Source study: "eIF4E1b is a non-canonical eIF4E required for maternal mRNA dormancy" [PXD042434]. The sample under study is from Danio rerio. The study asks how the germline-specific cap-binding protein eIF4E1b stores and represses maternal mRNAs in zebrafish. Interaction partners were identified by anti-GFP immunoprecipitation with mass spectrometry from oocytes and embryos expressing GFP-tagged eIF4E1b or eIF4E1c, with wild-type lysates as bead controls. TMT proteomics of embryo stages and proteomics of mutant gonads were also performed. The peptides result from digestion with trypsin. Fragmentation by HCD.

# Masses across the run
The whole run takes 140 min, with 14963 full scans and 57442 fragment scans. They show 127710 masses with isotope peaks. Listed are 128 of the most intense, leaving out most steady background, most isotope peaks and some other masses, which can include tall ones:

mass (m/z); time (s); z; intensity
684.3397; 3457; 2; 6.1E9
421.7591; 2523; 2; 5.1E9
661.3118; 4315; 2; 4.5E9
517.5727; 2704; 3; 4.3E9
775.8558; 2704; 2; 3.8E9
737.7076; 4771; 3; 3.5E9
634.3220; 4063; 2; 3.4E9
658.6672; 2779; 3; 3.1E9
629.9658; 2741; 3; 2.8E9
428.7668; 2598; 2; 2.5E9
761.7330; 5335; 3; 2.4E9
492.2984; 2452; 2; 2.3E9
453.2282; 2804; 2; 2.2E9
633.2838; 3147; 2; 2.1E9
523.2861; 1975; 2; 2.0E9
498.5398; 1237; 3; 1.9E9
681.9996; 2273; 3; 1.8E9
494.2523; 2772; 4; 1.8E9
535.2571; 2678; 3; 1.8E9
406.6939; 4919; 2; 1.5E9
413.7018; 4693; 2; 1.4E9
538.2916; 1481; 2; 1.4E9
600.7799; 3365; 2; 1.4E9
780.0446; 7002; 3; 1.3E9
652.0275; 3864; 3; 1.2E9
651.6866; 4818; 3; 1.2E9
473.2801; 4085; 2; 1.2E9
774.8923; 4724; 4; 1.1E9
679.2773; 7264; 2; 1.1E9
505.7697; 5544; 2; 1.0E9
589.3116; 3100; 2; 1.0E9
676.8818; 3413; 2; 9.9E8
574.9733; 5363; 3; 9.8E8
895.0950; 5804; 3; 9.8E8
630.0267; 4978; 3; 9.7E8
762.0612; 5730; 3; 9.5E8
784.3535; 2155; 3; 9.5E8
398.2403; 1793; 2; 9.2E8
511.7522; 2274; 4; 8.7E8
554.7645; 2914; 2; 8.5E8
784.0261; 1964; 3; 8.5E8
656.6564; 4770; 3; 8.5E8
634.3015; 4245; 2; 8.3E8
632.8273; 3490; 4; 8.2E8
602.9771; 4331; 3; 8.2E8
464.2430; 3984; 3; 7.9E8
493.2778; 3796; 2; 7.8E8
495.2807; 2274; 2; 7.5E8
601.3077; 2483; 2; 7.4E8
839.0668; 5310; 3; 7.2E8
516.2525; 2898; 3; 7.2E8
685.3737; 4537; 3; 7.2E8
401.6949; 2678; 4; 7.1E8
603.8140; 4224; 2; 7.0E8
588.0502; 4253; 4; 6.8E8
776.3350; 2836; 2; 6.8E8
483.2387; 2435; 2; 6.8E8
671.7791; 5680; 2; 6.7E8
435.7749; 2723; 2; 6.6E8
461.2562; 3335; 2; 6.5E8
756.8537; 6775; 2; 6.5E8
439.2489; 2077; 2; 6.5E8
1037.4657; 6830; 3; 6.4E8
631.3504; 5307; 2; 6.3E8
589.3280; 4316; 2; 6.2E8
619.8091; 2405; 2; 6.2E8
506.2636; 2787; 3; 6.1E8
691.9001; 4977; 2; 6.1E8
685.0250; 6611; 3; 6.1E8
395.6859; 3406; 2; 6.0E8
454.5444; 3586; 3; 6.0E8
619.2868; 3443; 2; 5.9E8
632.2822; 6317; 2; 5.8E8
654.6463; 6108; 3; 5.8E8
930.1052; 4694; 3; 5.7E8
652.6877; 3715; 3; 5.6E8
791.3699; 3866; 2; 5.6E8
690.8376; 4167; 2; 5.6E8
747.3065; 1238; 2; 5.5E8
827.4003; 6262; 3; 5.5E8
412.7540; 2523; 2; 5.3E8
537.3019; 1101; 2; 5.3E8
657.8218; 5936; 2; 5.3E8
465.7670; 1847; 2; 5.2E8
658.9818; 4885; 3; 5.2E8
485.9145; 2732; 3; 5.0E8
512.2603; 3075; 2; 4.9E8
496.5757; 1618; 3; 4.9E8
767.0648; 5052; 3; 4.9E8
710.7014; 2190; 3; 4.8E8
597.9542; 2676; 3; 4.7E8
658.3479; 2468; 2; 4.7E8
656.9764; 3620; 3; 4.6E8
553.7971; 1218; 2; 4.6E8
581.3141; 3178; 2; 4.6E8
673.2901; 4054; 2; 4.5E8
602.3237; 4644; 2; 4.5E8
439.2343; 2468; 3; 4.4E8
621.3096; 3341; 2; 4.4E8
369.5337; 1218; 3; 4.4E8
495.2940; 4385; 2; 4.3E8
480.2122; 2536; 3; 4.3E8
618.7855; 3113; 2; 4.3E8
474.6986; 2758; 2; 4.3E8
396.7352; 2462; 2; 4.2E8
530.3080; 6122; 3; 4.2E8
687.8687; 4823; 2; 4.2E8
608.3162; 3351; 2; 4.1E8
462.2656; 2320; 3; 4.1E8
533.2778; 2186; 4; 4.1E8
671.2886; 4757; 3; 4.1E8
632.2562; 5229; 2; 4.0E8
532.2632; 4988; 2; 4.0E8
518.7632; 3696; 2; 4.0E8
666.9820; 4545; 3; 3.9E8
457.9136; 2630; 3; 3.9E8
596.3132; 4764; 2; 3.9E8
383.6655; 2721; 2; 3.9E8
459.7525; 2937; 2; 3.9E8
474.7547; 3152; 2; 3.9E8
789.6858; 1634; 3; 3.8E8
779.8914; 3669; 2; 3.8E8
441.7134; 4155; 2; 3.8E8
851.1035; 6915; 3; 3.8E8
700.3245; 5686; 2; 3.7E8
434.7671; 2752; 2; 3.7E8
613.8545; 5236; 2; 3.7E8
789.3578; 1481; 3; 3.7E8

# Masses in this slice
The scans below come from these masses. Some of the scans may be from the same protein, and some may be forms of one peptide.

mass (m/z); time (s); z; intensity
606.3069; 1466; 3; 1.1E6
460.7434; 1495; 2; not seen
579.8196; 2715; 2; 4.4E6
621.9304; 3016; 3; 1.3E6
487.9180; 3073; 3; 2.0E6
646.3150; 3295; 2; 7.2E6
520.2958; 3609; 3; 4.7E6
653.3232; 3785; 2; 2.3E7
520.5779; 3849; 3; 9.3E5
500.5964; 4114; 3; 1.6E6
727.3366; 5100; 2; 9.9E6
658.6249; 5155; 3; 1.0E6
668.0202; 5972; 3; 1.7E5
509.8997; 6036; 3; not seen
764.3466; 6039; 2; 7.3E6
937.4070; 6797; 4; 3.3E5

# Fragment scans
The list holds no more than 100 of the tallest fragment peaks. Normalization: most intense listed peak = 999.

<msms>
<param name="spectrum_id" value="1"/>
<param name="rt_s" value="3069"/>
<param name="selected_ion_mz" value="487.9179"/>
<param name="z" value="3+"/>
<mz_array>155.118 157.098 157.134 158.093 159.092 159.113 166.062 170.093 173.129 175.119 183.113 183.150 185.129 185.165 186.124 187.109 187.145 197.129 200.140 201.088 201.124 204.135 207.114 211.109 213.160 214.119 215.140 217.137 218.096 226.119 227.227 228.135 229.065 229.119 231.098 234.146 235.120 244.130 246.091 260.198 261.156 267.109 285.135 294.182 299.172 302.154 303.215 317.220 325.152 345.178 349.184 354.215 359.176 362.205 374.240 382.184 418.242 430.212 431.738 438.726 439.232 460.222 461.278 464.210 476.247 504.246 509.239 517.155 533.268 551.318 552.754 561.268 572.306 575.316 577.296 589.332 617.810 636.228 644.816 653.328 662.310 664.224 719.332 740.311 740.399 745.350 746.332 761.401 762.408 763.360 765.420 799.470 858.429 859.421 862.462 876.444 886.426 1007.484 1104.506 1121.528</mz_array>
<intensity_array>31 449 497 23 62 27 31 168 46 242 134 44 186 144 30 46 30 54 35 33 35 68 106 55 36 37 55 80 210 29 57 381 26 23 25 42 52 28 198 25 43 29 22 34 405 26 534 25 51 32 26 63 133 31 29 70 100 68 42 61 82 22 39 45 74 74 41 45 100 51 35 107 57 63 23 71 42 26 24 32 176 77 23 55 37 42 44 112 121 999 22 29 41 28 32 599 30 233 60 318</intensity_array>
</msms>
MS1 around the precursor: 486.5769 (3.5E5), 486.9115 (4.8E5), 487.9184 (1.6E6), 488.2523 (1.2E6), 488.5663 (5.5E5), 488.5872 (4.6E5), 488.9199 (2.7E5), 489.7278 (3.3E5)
Best candidate: GVAINMITEDDKR
Certainty: firm
Peak labels:
157.10,b2
157.13,AI-CO internal
158.09,y1-NH3
175.12,y1
185.13,AI internal
187.15,IT-CO internal
197.13,IT-H2O internal
200.14,a3
215.14,IT internal
218.10,NM-CO internal
228.14,b3
231.10,TE internal
244.13,DK internal
246.09,NM internal
299.17,AIN internal
303.22,y2
359.18,INM internal
382.18,y6 2+
418.24,y3
430.21,y7-NH3 2+
438.73,y7 2+
460.22,NMIT internal
504.25,y8 2+
533.27,y4
552.75,y9-NH3 2+
561.27,y9 2+
617.81,y10 2+
644.82,y11-NH3 2+
653.33,y11 2+
662.31,y5
745.35,y6-H2O
746.33,y6-NH3
763.36,y6
858.43,y7-H2O
859.42,y7-NH3
876.44,y7
1007.48,y8
1104.51,y9-NH3
1121.53,y9

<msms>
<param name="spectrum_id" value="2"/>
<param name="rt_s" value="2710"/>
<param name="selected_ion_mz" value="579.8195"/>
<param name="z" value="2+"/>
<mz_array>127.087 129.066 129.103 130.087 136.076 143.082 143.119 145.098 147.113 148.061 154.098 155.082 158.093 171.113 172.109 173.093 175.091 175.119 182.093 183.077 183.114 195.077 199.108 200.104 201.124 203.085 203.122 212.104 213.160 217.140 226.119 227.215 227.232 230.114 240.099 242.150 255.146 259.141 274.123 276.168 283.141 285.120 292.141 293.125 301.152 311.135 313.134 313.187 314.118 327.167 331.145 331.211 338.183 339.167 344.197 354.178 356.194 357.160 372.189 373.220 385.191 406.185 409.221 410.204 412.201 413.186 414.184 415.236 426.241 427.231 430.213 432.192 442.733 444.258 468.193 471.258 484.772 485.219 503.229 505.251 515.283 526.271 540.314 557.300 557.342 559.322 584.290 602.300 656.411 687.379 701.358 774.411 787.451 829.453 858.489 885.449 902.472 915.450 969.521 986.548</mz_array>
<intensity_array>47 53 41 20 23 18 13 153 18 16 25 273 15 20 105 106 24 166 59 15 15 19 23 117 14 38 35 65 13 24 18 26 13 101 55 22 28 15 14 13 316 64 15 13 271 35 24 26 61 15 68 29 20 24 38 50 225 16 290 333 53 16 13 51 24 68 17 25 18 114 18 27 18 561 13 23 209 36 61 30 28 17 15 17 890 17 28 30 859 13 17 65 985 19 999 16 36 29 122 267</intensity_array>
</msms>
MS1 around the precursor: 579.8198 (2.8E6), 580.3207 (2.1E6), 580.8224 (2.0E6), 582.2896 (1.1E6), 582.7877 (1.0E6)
Best candidate: ATQAMVLAPTR
Certainty: firm
Peak labels:
145.10,a2
155.08,b2-H2O
158.09,y1-NH3
171.11,PT-CO internal
172.11,QA-CO internal
173.09,b2
175.09,AM-CO internal
175.12,y1
199.11,PT internal
200.10,QA internal
203.09,AM internal
212.10,TQ-H2O internal
213.16,VL internal
230.11,TQ internal
259.14,y2-NH3
276.17,y2
283.14,b3-H2O
301.15,b3
331.15,QAM internal
344.20,a4
354.18,b4-H2O
356.19,y3-NH3
372.19,b4
373.22,y3
415.24,AMVL internal
427.23,y4-NH3
430.21,QAMV internal
432.19,TQAM internal
444.26,y4
484.77,y9-H2O 2+
485.22,b5-H2O
503.23,b5
540.31,y5-NH3
557.34,y5
584.29,b6-H2O
602.30,b6
656.41,y6
787.45,y7
858.49,y8
969.52,y9-NH3
986.55,y9

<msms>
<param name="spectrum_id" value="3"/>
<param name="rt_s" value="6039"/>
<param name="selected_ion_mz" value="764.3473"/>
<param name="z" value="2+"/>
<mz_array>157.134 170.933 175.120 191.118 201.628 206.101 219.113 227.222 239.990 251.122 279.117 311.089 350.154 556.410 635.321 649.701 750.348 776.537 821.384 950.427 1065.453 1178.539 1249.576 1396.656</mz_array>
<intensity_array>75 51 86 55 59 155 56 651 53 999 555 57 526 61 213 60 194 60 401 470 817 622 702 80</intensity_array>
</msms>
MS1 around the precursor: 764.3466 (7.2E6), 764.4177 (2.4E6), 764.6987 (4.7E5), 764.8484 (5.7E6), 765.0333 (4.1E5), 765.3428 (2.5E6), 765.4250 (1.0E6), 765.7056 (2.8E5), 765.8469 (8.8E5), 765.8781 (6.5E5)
Best candidate: MFALDEADEMLSR
Certainty: firm
Peak labels:
175.12,y1
191.12,FA-CO internal
219.11,FA internal
251.12,a2
279.12,b2
350.15,b3
635.32,y5
750.35,y6
821.38,y7
950.43,y8
1065.45,y9
1178.54,y10
1249.58,y11
1396.66,y12

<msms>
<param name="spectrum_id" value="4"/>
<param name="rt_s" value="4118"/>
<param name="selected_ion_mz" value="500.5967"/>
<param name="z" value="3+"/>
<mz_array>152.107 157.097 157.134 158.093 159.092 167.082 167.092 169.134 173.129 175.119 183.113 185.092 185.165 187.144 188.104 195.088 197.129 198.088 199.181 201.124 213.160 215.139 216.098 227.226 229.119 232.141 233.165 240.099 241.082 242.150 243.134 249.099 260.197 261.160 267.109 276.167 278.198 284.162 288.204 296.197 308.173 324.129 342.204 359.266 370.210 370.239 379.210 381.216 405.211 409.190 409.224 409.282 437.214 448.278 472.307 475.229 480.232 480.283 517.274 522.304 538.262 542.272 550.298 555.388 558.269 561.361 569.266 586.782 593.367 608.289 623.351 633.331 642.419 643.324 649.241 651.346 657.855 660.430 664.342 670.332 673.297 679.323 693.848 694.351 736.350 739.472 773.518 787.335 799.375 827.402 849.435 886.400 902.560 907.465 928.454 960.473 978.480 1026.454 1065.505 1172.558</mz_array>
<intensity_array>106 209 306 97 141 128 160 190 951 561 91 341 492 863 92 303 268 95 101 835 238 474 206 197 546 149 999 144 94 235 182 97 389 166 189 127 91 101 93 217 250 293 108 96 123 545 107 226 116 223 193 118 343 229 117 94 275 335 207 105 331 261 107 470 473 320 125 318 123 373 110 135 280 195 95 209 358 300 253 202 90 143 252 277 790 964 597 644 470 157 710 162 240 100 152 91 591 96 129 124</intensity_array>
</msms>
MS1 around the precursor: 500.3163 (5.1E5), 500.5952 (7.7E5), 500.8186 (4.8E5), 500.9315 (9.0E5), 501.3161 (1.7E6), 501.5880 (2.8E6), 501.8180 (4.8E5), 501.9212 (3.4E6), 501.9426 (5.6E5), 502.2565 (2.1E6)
Best candidate: ITLGHEIGAGAAC[+45.9877]LK
Certainty: good
Peak labels:
187.14,a2
197.13,b2-H2O
215.14,b2
242.15,IGA internal
260.20,y2
308.17,LGH internal
324.13,GHE internal
409.19,y3
437.21,LGHE internal
480.23,y4
522.30,b5
558.27,y11 2+
586.78,y12 2+
608.29,y6
623.35,a6
633.33,b6-H2O
643.32,y13 2+
651.35,b6
679.32,y7
693.85,y14 2+
694.35,y14 2+ isotope
736.35,y8
849.44,y9
960.47,y10-H2O
978.48,y10
1172.56,y12

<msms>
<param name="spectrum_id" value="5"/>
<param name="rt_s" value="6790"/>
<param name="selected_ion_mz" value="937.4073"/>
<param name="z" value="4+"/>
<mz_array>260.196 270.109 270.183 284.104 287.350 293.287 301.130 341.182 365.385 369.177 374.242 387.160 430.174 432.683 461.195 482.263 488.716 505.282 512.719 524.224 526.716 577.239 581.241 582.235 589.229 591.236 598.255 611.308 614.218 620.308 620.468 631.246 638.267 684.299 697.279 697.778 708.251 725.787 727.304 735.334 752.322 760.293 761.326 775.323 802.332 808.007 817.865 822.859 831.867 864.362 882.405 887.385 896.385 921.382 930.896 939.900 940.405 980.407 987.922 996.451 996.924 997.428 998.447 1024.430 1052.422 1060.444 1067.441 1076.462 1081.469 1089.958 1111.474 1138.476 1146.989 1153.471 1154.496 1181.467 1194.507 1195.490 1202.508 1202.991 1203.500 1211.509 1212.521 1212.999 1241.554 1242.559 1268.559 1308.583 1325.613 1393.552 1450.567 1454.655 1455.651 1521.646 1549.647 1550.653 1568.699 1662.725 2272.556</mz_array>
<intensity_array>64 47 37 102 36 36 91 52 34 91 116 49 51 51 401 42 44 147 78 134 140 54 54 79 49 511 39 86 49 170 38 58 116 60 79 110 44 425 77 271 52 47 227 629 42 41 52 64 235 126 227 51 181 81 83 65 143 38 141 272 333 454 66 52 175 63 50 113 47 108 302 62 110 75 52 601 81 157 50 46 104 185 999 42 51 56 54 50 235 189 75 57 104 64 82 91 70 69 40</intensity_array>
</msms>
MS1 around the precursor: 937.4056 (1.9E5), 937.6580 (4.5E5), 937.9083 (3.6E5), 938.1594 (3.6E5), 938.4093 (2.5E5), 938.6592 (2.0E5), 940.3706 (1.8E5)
Best candidate: DRDHGGPEGMEPDGVIESNWNEITDNFDDMNLK
Certainty: firm
Peak labels:
260.20,y2
270.11,PDG internal
270.18,GVI internal
301.13,NW internal
369.18,PDGV internal
374.24,y3
387.16,b3
430.17,WNE internal
432.68,b8 2+
461.20,b9 2+
482.26,PDGVI internal
505.28,y4
524.22,b4
526.72,b10 2+
581.24,b5
582.24,b11-H2O 2+
591.24,b11 2+
598.26,y10-NH3 2+
611.31,PDGVIE internal
620.31,y5
631.25,b12-NH3 2+
638.27,b6
697.28,b13 2+
697.78,b13 2+ isotope
725.79,b14 2+
735.33,y6
775.32,b15 2+
808.01,b22 3+
822.86,b16-H2O 2+
831.87,b16 2+
864.36,b8
882.41,y7
887.39,b17-H2O 2+
896.39,b17 2+
921.38,b9
930.90,b18-H2O 2+
939.90,b18 2+
940.41,b18 2+ isotope
987.92,b19-H2O 2+
996.45,y8
996.92,b19 2+
997.43,b19 2+ isotope
1024.43,a10
1052.42,b10
1089.96,b20 2+
1111.47,y9
1138.48,b21-NH3 2+
1146.99,b21 2+
1153.47,a11
1181.47,b11
1194.51,y10-H2O
1195.49,y10-NH3
1202.51,b22-H2O 2+
1202.99,b22-NH3 2+
1203.50,b22-NH3 2+ isotope
1211.51,b22 2+
1212.52,y10
1308.58,y11-NH3
1325.61,y11
1393.55,b13
1450.57,b14
1454.66,y12
1521.65,a15
1549.65,b15
1550.65,b15 isotope
1568.70,y13
1662.73,b16

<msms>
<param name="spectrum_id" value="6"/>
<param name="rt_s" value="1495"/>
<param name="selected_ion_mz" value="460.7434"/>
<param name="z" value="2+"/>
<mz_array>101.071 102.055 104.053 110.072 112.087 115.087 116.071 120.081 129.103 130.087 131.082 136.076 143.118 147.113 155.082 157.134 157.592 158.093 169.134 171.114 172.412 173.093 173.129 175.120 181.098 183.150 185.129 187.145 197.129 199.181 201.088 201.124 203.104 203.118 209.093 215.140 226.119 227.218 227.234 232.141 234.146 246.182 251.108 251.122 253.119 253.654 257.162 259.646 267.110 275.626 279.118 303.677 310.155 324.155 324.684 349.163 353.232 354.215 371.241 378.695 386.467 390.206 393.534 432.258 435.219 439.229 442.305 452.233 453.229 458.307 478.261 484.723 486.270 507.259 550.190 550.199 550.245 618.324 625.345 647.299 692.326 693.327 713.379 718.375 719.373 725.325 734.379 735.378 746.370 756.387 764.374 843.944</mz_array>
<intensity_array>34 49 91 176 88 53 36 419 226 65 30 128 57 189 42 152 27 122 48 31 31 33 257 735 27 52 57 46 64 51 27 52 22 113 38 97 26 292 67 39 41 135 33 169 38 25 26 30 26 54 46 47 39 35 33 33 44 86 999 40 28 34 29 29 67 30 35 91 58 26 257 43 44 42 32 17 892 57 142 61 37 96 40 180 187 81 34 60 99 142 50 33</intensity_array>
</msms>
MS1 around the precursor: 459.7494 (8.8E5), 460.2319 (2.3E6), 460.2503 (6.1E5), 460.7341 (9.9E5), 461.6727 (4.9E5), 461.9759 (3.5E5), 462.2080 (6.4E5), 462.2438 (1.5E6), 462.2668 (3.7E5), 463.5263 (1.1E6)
Best candidate: FMRDPVR
Certainty: good
Peak labels:
104.05,imm. M
112.09,imm. R-NH3
120.08,imm. F
158.09,y1-NH3
169.13,PV-CO internal
175.12,y1
197.13,PV internal
251.12,a2
257.16,y2-NH3
267.11,b4-NH3 2+
275.63,b4 2+
279.12,b2
324.16,b5 2+
353.23,y3-H2O
354.22,y3-NH3
371.24,y3
378.70,y6-NH3 2+
435.22,b3
452.23,p-NH3 2+
486.27,y4
550.25,b4
625.35,y5-NH3
647.30,b5
718.38,a6
746.37,b6
756.39,y6-NH3

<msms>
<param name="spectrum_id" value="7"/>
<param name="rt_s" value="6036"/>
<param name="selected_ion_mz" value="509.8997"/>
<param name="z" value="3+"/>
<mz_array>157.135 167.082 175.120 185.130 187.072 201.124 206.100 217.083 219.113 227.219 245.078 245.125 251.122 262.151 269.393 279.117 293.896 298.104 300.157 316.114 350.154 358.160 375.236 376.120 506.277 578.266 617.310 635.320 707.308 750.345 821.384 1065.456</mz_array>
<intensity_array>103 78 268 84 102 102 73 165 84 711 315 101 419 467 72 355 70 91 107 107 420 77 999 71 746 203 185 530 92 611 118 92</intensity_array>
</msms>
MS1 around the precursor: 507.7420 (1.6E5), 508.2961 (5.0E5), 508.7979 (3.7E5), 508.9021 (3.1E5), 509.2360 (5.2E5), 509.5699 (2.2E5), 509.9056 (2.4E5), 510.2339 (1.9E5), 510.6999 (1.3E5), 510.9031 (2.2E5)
The same neutral mass as scan 3, at another charge and at about the same time. Recurring here: that scan's b2, b3, y1, y5, y6, y7 and y9.
Best candidate: MFALDEADEMLSR
Certainty: firm
Peak labels:
157.14,AL-CO internal
175.12,y1
185.13,AL internal
187.07,AD internal
201.12,LS internal
217.08,DE-CO internal
219.11,FA internal
245.08,DE internal
245.13,y2-NH3
251.12,a2
262.15,y2
279.12,b2
298.10,DEA-H2O internal
300.16,ALD internal
316.11,DEA internal
350.15,b3
358.16,LDE internal
375.24,y3
376.12,DEM internal
506.28,y4
578.27,b5
617.31,y5-H2O
635.32,y5
707.31,b6
750.35,y6
821.38,y7
1065.46,y9

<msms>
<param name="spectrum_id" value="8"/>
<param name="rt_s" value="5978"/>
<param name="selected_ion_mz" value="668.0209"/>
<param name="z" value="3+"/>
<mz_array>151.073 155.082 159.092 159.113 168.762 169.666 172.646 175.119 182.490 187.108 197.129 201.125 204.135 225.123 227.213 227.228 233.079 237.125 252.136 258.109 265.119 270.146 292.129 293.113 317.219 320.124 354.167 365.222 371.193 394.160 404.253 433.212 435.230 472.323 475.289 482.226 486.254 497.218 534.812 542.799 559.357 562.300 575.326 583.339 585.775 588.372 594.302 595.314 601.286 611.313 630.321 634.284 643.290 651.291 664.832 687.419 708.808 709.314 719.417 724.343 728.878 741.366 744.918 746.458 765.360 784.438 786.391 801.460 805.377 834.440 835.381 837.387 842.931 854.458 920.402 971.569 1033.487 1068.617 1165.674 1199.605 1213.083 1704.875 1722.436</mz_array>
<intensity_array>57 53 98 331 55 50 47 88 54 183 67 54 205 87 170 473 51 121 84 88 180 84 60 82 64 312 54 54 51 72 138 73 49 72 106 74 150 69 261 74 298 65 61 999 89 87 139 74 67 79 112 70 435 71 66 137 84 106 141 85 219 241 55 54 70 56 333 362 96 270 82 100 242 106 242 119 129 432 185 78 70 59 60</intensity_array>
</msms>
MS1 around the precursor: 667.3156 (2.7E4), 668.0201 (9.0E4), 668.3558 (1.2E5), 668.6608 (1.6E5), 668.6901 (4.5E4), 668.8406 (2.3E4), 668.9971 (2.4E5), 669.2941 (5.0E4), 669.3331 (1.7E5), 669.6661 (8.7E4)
Best candidate: SVTYEWAPPGINQSLALR
Certainty: firm
Peak labels:
159.09,imm. W
159.11,a2
175.12,y1
187.11,b2
252.14,PPG internal
270.15,b3-H2O
365.22,PPGI internal
394.16,TYE internal
433.21,b4-H2O
472.32,y4
534.81,y10 2+
559.36,y5
583.34,y11 2+
687.42,y6
784.44,y7-NH3
801.46,y7
837.39,b7
971.57,y9
1068.62,y10
1165.67,y11

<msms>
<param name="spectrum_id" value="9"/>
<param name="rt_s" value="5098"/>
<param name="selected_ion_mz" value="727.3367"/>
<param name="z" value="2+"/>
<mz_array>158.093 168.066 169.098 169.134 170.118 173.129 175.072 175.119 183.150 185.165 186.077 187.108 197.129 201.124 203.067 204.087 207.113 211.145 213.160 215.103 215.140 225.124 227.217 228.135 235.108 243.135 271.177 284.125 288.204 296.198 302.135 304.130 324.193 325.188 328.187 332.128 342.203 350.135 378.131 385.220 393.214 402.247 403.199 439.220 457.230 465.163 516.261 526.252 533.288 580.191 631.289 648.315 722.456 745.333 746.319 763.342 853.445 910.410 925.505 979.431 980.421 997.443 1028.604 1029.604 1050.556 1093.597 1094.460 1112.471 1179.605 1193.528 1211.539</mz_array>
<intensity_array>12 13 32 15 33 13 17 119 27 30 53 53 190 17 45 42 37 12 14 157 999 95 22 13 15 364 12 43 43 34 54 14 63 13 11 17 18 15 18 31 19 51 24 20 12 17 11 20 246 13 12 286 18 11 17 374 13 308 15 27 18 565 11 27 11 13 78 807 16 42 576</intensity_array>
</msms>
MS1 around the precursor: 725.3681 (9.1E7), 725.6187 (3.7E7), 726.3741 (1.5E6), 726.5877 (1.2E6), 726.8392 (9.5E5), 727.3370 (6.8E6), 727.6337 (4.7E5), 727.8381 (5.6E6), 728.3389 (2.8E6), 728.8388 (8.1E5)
Best candidate: EIVDSFDDMNLR
Certainty: firm
Peak labels:
158.09,y1-NH3
175.07,DS-CO internal
175.12,y1
185.17,IV-CO internal
187.11,VD-CO internal
203.07,DS internal
207.11,SF-CO internal
213.16,IV internal
215.10,VD internal
215.14,a2
225.12,b2-H2O
228.14,NL internal
235.11,SF internal
243.14,b2
271.18,y2-NH3
284.13,VDS-H2O internal
288.20,y2
302.14,VDS internal
324.19,b3-H2O
328.19,IVD internal
342.20,b3
350.14,DSF internal
378.13,FDD internal
385.22,y3-NH3
402.25,y3
439.22,b4-H2O
457.23,b4
465.16,DSFD internal
516.26,y4-NH3
526.25,b5-H2O
533.29,y4
631.29,y5-NH3
648.32,y5
745.33,y6-H2O
746.32,y6-NH3
763.34,y6
910.41,y7
979.43,y8-H2O
980.42,y8-NH3
997.44,y8
1094.46,y9-H2O
1112.47,y9
1193.53,y10-H2O
1211.54,y10

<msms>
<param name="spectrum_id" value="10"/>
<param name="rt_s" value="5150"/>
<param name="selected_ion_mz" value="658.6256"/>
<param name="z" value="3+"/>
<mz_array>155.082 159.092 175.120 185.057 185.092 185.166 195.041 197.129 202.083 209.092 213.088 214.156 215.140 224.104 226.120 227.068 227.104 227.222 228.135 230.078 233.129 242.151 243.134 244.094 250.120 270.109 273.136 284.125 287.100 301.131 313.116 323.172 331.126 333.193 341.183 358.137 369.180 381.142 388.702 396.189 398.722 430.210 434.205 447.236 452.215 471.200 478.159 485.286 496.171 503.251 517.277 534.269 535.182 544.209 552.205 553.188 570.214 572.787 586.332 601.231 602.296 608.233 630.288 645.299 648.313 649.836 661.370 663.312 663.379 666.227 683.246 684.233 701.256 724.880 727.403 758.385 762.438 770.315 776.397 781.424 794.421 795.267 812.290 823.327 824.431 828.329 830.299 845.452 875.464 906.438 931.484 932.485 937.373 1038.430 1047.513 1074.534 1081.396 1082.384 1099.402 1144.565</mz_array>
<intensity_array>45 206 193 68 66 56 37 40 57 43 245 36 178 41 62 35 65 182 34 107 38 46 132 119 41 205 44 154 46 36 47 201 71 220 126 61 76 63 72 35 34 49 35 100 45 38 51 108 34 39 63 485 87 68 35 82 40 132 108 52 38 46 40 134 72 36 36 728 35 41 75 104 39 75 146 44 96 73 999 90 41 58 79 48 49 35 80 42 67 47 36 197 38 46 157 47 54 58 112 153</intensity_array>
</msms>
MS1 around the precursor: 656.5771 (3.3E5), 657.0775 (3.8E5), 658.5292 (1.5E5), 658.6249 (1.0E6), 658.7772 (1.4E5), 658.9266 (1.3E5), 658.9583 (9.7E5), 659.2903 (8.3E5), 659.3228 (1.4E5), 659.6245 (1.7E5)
Best candidate: DNGPEGMEPDGVIESNWK
Certainty: firm
Peak labels:
155.08,GP internal
159.09,imm. W
185.09,PD-CO internal
202.08,a2
209.09,PE-H2O internal
213.09,PD internal
215.14,IE-CO internal
227.10,PE internal
230.08,b2
243.13,IE internal
270.11,PDG internal
273.14,NW-CO internal
284.13,GPE internal
287.10,b3
301.13,NW internal
313.12,ESN-H2O internal
331.13,ESN internal
333.19,y2
369.18,PDGV internal
388.70,y6 2+
430.21,y3-NH3
447.24,y3
496.17,b5-NH3
534.27,y4
544.21,PEGME internal
552.21,b6-H2O
553.19,b6-NH3
570.21,b6
572.79,y10 2+
645.30,y5-H2O
663.31,y5
683.25,b7-H2O
684.23,b7-NH3
701.26,b7
758.39,y6-H2O
776.40,y6
812.29,b8-H2O
830.30,b8
875.46,y7
932.49,y8
1047.51,y9
1081.40,b11-H2O
1082.38,b11-NH3
1099.40,b11
1144.57,y10

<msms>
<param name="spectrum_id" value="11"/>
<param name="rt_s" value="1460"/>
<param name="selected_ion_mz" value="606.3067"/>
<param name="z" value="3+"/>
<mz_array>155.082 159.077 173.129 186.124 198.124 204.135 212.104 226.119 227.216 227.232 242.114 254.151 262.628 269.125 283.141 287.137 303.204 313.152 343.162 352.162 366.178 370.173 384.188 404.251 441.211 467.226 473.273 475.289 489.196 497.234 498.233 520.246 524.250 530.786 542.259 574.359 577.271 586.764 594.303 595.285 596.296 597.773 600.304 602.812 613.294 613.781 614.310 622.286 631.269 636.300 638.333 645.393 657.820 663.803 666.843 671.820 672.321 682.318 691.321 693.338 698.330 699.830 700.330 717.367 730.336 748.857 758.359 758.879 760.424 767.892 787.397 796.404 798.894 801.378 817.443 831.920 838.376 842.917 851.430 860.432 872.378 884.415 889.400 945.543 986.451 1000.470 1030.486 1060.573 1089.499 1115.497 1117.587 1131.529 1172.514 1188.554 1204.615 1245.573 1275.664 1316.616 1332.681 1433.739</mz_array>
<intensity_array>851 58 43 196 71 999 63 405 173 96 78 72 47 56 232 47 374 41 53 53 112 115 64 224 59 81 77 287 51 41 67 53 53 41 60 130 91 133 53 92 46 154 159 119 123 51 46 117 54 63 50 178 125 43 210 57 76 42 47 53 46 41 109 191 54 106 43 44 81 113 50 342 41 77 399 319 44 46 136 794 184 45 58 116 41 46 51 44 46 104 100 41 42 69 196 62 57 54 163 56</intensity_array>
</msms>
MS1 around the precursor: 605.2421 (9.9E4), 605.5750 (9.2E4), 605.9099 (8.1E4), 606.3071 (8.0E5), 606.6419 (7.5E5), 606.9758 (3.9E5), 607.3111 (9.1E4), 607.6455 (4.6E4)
Best candidate: PGAGTTGASGDKGDAVATVGK
Certainty: firm
Peak labels:
155.08,b2
159.08,GT internal
186.12,y2-H2O
198.12,a3
204.14,y2
226.12,b3
283.14,b4
287.14,GAGT internal
303.20,y3
343.16,GDAV internal
366.18,b5-H2O
384.19,b5
404.25,y4
467.23,b6-H2O
473.27,y10 2+
475.29,y5
520.25,b13-H2O 2+
524.25,b7-H2O
530.79,y11 2+
542.26,b7
574.36,y6
586.76,b14 2+
594.30,y13-NH3 2+
595.29,b8-H2O
600.30,p-H2O 3+
602.81,y13 2+
613.29,b8
622.29,b15 2+
638.33,y14 2+
645.39,y7
666.84,y15 2+
671.82,b16 2+
672.32,b16 2+ isotope
682.32,b9-H2O
698.33,b17-H2O 2+
700.33,b9
717.37,y16 2+
748.86,b18-H2O 2+
758.88,y17-H2O 2+
760.42,y8
767.89,y17 2+
787.40,y18-H2O 2+
796.40,y18 2+
817.44,y9
831.92,y19 2+
851.43,y20-H2O 2+
860.43,y20 2+
872.38,b11
945.54,y10
1000.47,b12
1060.57,y11
1117.59,y12
1172.51,b14
1204.62,y13
1275.66,y14
1332.68,y15
1433.74,y16

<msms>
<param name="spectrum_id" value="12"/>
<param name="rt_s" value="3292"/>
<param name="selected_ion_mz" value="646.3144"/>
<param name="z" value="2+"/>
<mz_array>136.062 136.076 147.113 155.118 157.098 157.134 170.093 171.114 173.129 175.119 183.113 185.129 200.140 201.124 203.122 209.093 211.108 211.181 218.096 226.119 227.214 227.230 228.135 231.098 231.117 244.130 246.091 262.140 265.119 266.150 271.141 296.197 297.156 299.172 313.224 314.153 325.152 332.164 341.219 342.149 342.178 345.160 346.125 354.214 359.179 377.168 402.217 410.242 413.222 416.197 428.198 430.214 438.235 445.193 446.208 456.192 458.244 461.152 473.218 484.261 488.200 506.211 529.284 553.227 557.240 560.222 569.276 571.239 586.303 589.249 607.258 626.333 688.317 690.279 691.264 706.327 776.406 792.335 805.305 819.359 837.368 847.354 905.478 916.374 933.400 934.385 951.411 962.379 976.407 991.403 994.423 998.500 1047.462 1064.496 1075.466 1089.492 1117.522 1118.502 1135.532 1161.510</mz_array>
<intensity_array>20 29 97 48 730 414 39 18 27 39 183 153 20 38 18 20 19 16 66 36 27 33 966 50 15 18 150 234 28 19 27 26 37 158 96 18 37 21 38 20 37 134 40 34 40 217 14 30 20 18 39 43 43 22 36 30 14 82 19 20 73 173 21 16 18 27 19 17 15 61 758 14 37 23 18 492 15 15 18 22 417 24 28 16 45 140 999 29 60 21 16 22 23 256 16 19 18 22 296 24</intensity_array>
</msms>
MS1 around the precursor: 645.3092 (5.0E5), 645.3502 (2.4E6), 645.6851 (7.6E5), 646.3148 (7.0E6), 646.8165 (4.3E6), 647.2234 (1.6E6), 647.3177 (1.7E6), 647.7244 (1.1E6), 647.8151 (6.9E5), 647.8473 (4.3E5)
Best candidate: GVAINMVTEDDK
Certainty: firm
Peak labels:
147.11,y1
157.10,b2
157.13,AI-CO internal
171.11,VA internal
173.13,VT-CO internal
183.11,VT-H2O internal
185.13,AI internal
200.14,a3
201.12,VT internal
203.12,MV-CO internal
218.10,NM-CO internal
228.14,b3
231.10,TE internal
231.12,MV internal
244.13,y2-H2O
246.09,NM internal
262.14,y2
299.17,AIN internal
313.22,a4
314.15,MVT-H2O internal
332.16,MVT internal
341.22,b4
345.16,NMV internal
346.13,TED internal
377.17,y3
430.21,AINM internal
438.24,b5-NH3
445.19,VTED internal
446.21,NMVT internal
458.24,INMV internal
461.15,TEDD internal
488.20,y4-H2O
506.21,y4
569.28,b6-NH3
586.30,b6
589.25,y5-H2O
607.26,y5
688.32,y6-H2O
706.33,y6
819.36,y7-H2O
837.37,y7
933.40,y8-H2O
934.39,y8-NH3
951.41,y8
1047.46,y9-NH3
1064.50,y9
1117.52,y10-H2O
1118.50,y10-NH3
1135.53,y10

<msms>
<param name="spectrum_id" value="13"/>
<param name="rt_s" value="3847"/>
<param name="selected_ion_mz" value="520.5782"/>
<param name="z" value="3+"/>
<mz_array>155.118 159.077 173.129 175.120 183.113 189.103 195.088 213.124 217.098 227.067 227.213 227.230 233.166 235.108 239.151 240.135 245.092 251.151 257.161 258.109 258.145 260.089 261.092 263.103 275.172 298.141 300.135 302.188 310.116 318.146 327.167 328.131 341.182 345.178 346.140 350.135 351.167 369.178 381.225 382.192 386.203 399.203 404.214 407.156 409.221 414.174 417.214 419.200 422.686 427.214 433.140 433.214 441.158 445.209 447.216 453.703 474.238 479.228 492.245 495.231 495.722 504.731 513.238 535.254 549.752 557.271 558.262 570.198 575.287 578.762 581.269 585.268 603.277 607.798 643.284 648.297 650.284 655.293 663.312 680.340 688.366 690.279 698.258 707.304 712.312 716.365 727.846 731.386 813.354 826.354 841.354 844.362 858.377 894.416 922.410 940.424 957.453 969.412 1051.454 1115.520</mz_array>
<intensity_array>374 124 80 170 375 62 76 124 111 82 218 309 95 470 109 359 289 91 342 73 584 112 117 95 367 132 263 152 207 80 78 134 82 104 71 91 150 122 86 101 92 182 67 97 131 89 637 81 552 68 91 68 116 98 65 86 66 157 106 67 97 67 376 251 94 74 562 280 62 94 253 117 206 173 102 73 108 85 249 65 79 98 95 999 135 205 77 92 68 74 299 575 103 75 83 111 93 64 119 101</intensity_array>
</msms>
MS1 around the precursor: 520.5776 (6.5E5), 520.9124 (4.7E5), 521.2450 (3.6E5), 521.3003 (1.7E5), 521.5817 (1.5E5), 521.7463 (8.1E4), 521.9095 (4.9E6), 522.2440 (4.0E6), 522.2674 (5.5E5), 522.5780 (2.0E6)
Best candidate: DFT[-18.0106]VSALHGDMEQK
Certainty: fair
Close rivals: D[-18.0106]FTVSALHGDMEQK, speculative
The fragments leave the site open.
Peak labels for the leading candidate:
155.12,T[-18.0106]V-CO internal
159.08,SA internal
183.11,T[-18.0106]V internal
195.09,HG internal
235.11,a2
245.09,b2-H2O
251.15,LH internal
257.16,y2-H2O
258.11,EQ internal
258.15,y2-NH3
261.09,ME internal
263.10,b2
275.17,y2
310.12,HGD internal
318.15,a3
328.13,b3-H2O
341.18,T[-18.0106]VSA internal
346.14,b3
386.20,y3-H2O
404.21,y3
409.22,SALH internal
414.17,y7-NH3 2+
417.21,a4
422.69,y7 2+
427.21,b8 2+
433.14,GDME internal
433.21,y12 3+
441.16,HGDM internal
445.21,b4
479.23,y8 2+
513.24,b10 2+
535.25,y4
549.75,y10-NH3 2+
558.26,y10 2+
575.29,a6
578.76,b11 2+
585.27,b6-H2O
603.28,b6
607.80,y11 2+
643.28,b12 2+
650.28,y5
688.37,a7
690.28,y6-NH3
707.30,y6
716.37,b7
826.35,y7-H2O
844.36,y7
940.42,y8-NH3
957.45,y8
1115.52,y10

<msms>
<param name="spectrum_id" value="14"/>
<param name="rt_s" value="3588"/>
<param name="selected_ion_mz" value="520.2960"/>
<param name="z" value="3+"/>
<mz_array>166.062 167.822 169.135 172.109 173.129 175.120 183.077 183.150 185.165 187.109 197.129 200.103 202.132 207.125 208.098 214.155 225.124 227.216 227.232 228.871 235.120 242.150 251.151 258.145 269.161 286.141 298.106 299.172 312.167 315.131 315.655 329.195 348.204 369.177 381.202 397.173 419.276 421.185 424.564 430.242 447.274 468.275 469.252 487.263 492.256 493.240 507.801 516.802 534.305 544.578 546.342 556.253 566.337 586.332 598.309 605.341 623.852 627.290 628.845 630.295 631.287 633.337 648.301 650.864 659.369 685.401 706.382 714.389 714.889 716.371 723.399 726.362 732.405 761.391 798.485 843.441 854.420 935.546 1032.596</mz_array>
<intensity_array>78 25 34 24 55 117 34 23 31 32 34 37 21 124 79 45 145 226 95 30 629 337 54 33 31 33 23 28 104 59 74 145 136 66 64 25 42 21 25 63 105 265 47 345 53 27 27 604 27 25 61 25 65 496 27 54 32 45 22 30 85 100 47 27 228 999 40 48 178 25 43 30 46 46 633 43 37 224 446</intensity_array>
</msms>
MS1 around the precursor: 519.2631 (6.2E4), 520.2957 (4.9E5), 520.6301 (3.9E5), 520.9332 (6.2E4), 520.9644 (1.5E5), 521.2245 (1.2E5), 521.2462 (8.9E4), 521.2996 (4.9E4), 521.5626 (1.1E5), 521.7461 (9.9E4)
Best candidate: LQADVPHIVVGTPGR
Certainty: firm
Peak labels:
169.14,VP-CO internal
172.11,QA-CO internal
175.12,y1
197.13,VP internal
200.10,QA internal
207.13,PH-CO internal
214.16,a2
225.12,b2-NH3
235.12,PH internal
242.15,b2
251.15,HI internal
258.15,VGT internal
286.14,ADV internal
312.17,y3-NH3
315.13,QAD internal
329.20,y3
348.20,PHI internal
381.20,b7 2+
430.24,y4
447.27,VPHI internal
468.28,y9 2+
469.25,y5-H2O
487.26,y5
507.80,y10-H2O 2+
516.80,y10 2+
546.34,PHIVV internal
566.34,y11 2+
586.33,y6
623.85,y12 2+
659.37,y13 2+
685.40,y7
714.39,y14-H2O 2+
714.89,y14-NH3 2+
723.40,y14 2+
761.39,b7
798.49,y8
935.55,y9
1032.60,y10

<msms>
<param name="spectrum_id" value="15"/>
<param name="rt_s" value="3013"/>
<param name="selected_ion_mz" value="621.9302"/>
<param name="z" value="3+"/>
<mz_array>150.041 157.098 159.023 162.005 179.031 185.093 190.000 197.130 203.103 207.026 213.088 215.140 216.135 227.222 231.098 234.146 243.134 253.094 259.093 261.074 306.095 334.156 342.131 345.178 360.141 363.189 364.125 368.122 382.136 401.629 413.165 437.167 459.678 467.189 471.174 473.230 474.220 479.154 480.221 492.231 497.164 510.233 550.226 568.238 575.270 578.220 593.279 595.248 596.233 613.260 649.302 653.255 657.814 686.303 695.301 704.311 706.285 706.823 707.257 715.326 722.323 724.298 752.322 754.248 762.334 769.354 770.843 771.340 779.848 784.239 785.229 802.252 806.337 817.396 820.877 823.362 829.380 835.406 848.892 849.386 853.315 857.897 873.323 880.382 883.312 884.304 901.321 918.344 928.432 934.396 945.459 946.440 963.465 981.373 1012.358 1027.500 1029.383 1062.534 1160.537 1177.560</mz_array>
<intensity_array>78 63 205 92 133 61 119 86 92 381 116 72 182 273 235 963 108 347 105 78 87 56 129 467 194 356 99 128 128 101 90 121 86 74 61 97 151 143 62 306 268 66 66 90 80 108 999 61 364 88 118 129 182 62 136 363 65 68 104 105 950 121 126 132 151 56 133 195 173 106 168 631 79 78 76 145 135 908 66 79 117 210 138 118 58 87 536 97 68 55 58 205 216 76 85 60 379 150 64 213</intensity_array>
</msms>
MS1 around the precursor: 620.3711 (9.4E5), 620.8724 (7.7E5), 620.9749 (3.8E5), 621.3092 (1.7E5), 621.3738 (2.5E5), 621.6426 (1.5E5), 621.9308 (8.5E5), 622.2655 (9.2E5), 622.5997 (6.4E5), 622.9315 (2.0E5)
Best candidate: C[+45.9877]GVEDHDVQLETEESK
Certainty: good
Peak labels:
157.10,GV internal
179.03,a2
203.10,ET-CO internal
207.03,b2
213.09,ET-H2O internal
215.14,LE-CO internal
216.14,y2-H2O
231.10,ET internal
234.15,y2
243.13,LE internal
253.09,DH internal
259.09,EE internal
306.10,b3
342.13,ETE-H2O internal
345.18,y3-H2O
360.14,ETE internal
363.19,y3
364.13,EDH-H2O internal
368.12,DHD internal
382.14,EDH internal
401.63,b7 2+
467.19,DHDV internal
473.23,y8-H2O 2+
474.22,y4-H2O
480.22,HDVQ internal
492.23,y4
497.16,EDHD internal
575.27,y5-H2O
593.28,y5
649.30,y11-NH3 2+
657.81,y11 2+
704.31,y6-H2O
715.33,y12 2+
722.32,y6
770.84,y13-H2O 2+
771.34,y13-NH3 2+
779.85,y13 2+
784.24,b7-H2O
802.25,b7
817.40,y7-H2O
820.88,y14-NH3 2+
829.38,y14 2+
835.41,y7
848.89,y15-H2O 2+
849.39,y15-NH3 2+
857.90,y15 2+
873.32,a8
883.31,b8-H2O
901.32,b8
945.46,y8-H2O
946.44,y8-NH3
963.47,y8
1012.36,b9-NH3
1029.38,b9
1062.53,y9
1160.54,y10-NH3
1177.56,y10

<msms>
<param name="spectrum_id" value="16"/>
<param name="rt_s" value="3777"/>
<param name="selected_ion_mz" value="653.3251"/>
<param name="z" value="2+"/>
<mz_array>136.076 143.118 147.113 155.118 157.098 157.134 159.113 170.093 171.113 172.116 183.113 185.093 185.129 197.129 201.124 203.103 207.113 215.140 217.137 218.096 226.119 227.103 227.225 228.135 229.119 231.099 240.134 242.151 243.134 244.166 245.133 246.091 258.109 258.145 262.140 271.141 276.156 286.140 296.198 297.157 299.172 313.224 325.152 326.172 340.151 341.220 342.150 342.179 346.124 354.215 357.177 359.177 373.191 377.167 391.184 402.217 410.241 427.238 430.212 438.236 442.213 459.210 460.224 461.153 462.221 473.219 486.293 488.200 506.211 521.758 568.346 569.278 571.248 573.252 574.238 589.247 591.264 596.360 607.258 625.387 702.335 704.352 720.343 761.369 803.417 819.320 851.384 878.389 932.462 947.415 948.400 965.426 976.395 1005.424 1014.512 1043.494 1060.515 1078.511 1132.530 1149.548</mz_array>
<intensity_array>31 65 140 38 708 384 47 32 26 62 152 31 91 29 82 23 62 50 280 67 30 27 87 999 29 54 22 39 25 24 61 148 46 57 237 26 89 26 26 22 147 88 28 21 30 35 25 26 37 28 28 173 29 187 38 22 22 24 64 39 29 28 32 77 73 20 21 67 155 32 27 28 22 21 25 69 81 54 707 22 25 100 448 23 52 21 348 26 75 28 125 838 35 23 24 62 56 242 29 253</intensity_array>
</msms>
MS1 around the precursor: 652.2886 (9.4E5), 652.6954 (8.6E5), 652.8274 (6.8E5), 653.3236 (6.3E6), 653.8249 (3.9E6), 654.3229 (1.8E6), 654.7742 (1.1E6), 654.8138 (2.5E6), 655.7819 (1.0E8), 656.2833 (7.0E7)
Against scan 1, this peptide measures about 156.10 Da lighter. Recurring here: scan 1's b2 and b3. Shifted by that mass: scan 1's y2 to 147.11 (y1 here), y3 to 262.14 (y2 here), y4 to 377.17 (y3 here), y5 to 506.21 (y4 here), y6 to 607.26 (y5 here).
Best candidate: GVAINMITEDDK
Certainty: firm
Peak labels:
143.12,VA-CO internal
147.11,y1
157.10,b2
157.13,AI-CO internal
171.11,VA internal
185.13,AI internal
197.13,IT-H2O internal
203.10,TE-CO internal
215.14,IT internal
217.14,MI-CO internal
218.10,NM-CO internal
228.14,b3
231.10,TE internal
245.13,MI internal
246.09,NM internal
262.14,y2
299.17,AIN internal
313.22,a4
341.22,b4
346.12,TED internal
359.18,INM internal
377.17,y3
430.21,AINM internal
438.24,b5-NH3
459.21,ITED internal
460.22,NMIT internal
461.15,TEDD internal
488.20,y4-H2O
506.21,y4
569.28,b6-NH3
589.25,y5-H2O
607.26,y5
702.34,y6-H2O
720.34,y6
851.38,y7
947.42,y8-H2O
948.40,y8-NH3
965.43,y8
1078.51,y9
1132.53,y10-NH3
1149.55,y10

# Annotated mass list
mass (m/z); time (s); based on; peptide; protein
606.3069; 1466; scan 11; PGAGTTGASGDKGDAVATVGK; tes
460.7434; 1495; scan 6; FMRDPVR; eif4a1a
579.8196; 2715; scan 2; ATQAMVLAPTR; eif4a1a
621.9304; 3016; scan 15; C[+45.9877]GVEDHDVQLETEESK; tes
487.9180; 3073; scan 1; GVAINMITEDDKR; eif4a1a
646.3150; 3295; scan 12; GVAINMVTEDDK; a variant or close relative of eif4a1a
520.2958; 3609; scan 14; LQADVPHIVVGTPGR; eif4a1a
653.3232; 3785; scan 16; GVAINMITEDDK; eif4a1a
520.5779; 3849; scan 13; DFT[-18.0106]VSALHGDMEQK (site uncertain); eif4a1a
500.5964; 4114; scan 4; ITLGHEIGAGAAC[+45.9877]LK; tes
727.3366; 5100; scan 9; EIVDSFDDMNLR; eif4a1a
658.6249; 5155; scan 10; DNGPEGMEPDGVIESNWK; eif4a1a
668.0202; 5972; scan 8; SVTYEWAPPGINQSLALR; tes
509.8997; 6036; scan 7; MFALDEADEMLSR; eif4a1a
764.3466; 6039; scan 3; MFALDEADEMLSR; eif4a1a
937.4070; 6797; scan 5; DRDHGGPEGMEPDGVIESNWNEITDNFDDMNLK; a variant or close relative of eif4a1a

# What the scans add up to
- Scans 1, 2, 3, 5, 6, 7, 9, 10, 12, 13, 14 and 16: 11 peptides of RNA helicase (eif4a1a, Q802C9) or of its close relatives.
- Scans 4, 8, 11 and 15: 4 peptides of Testin (tes, F1QNJ3). These scans cover residues 10-24, 46-61, 204-221 and 314-334 of its 541 residues.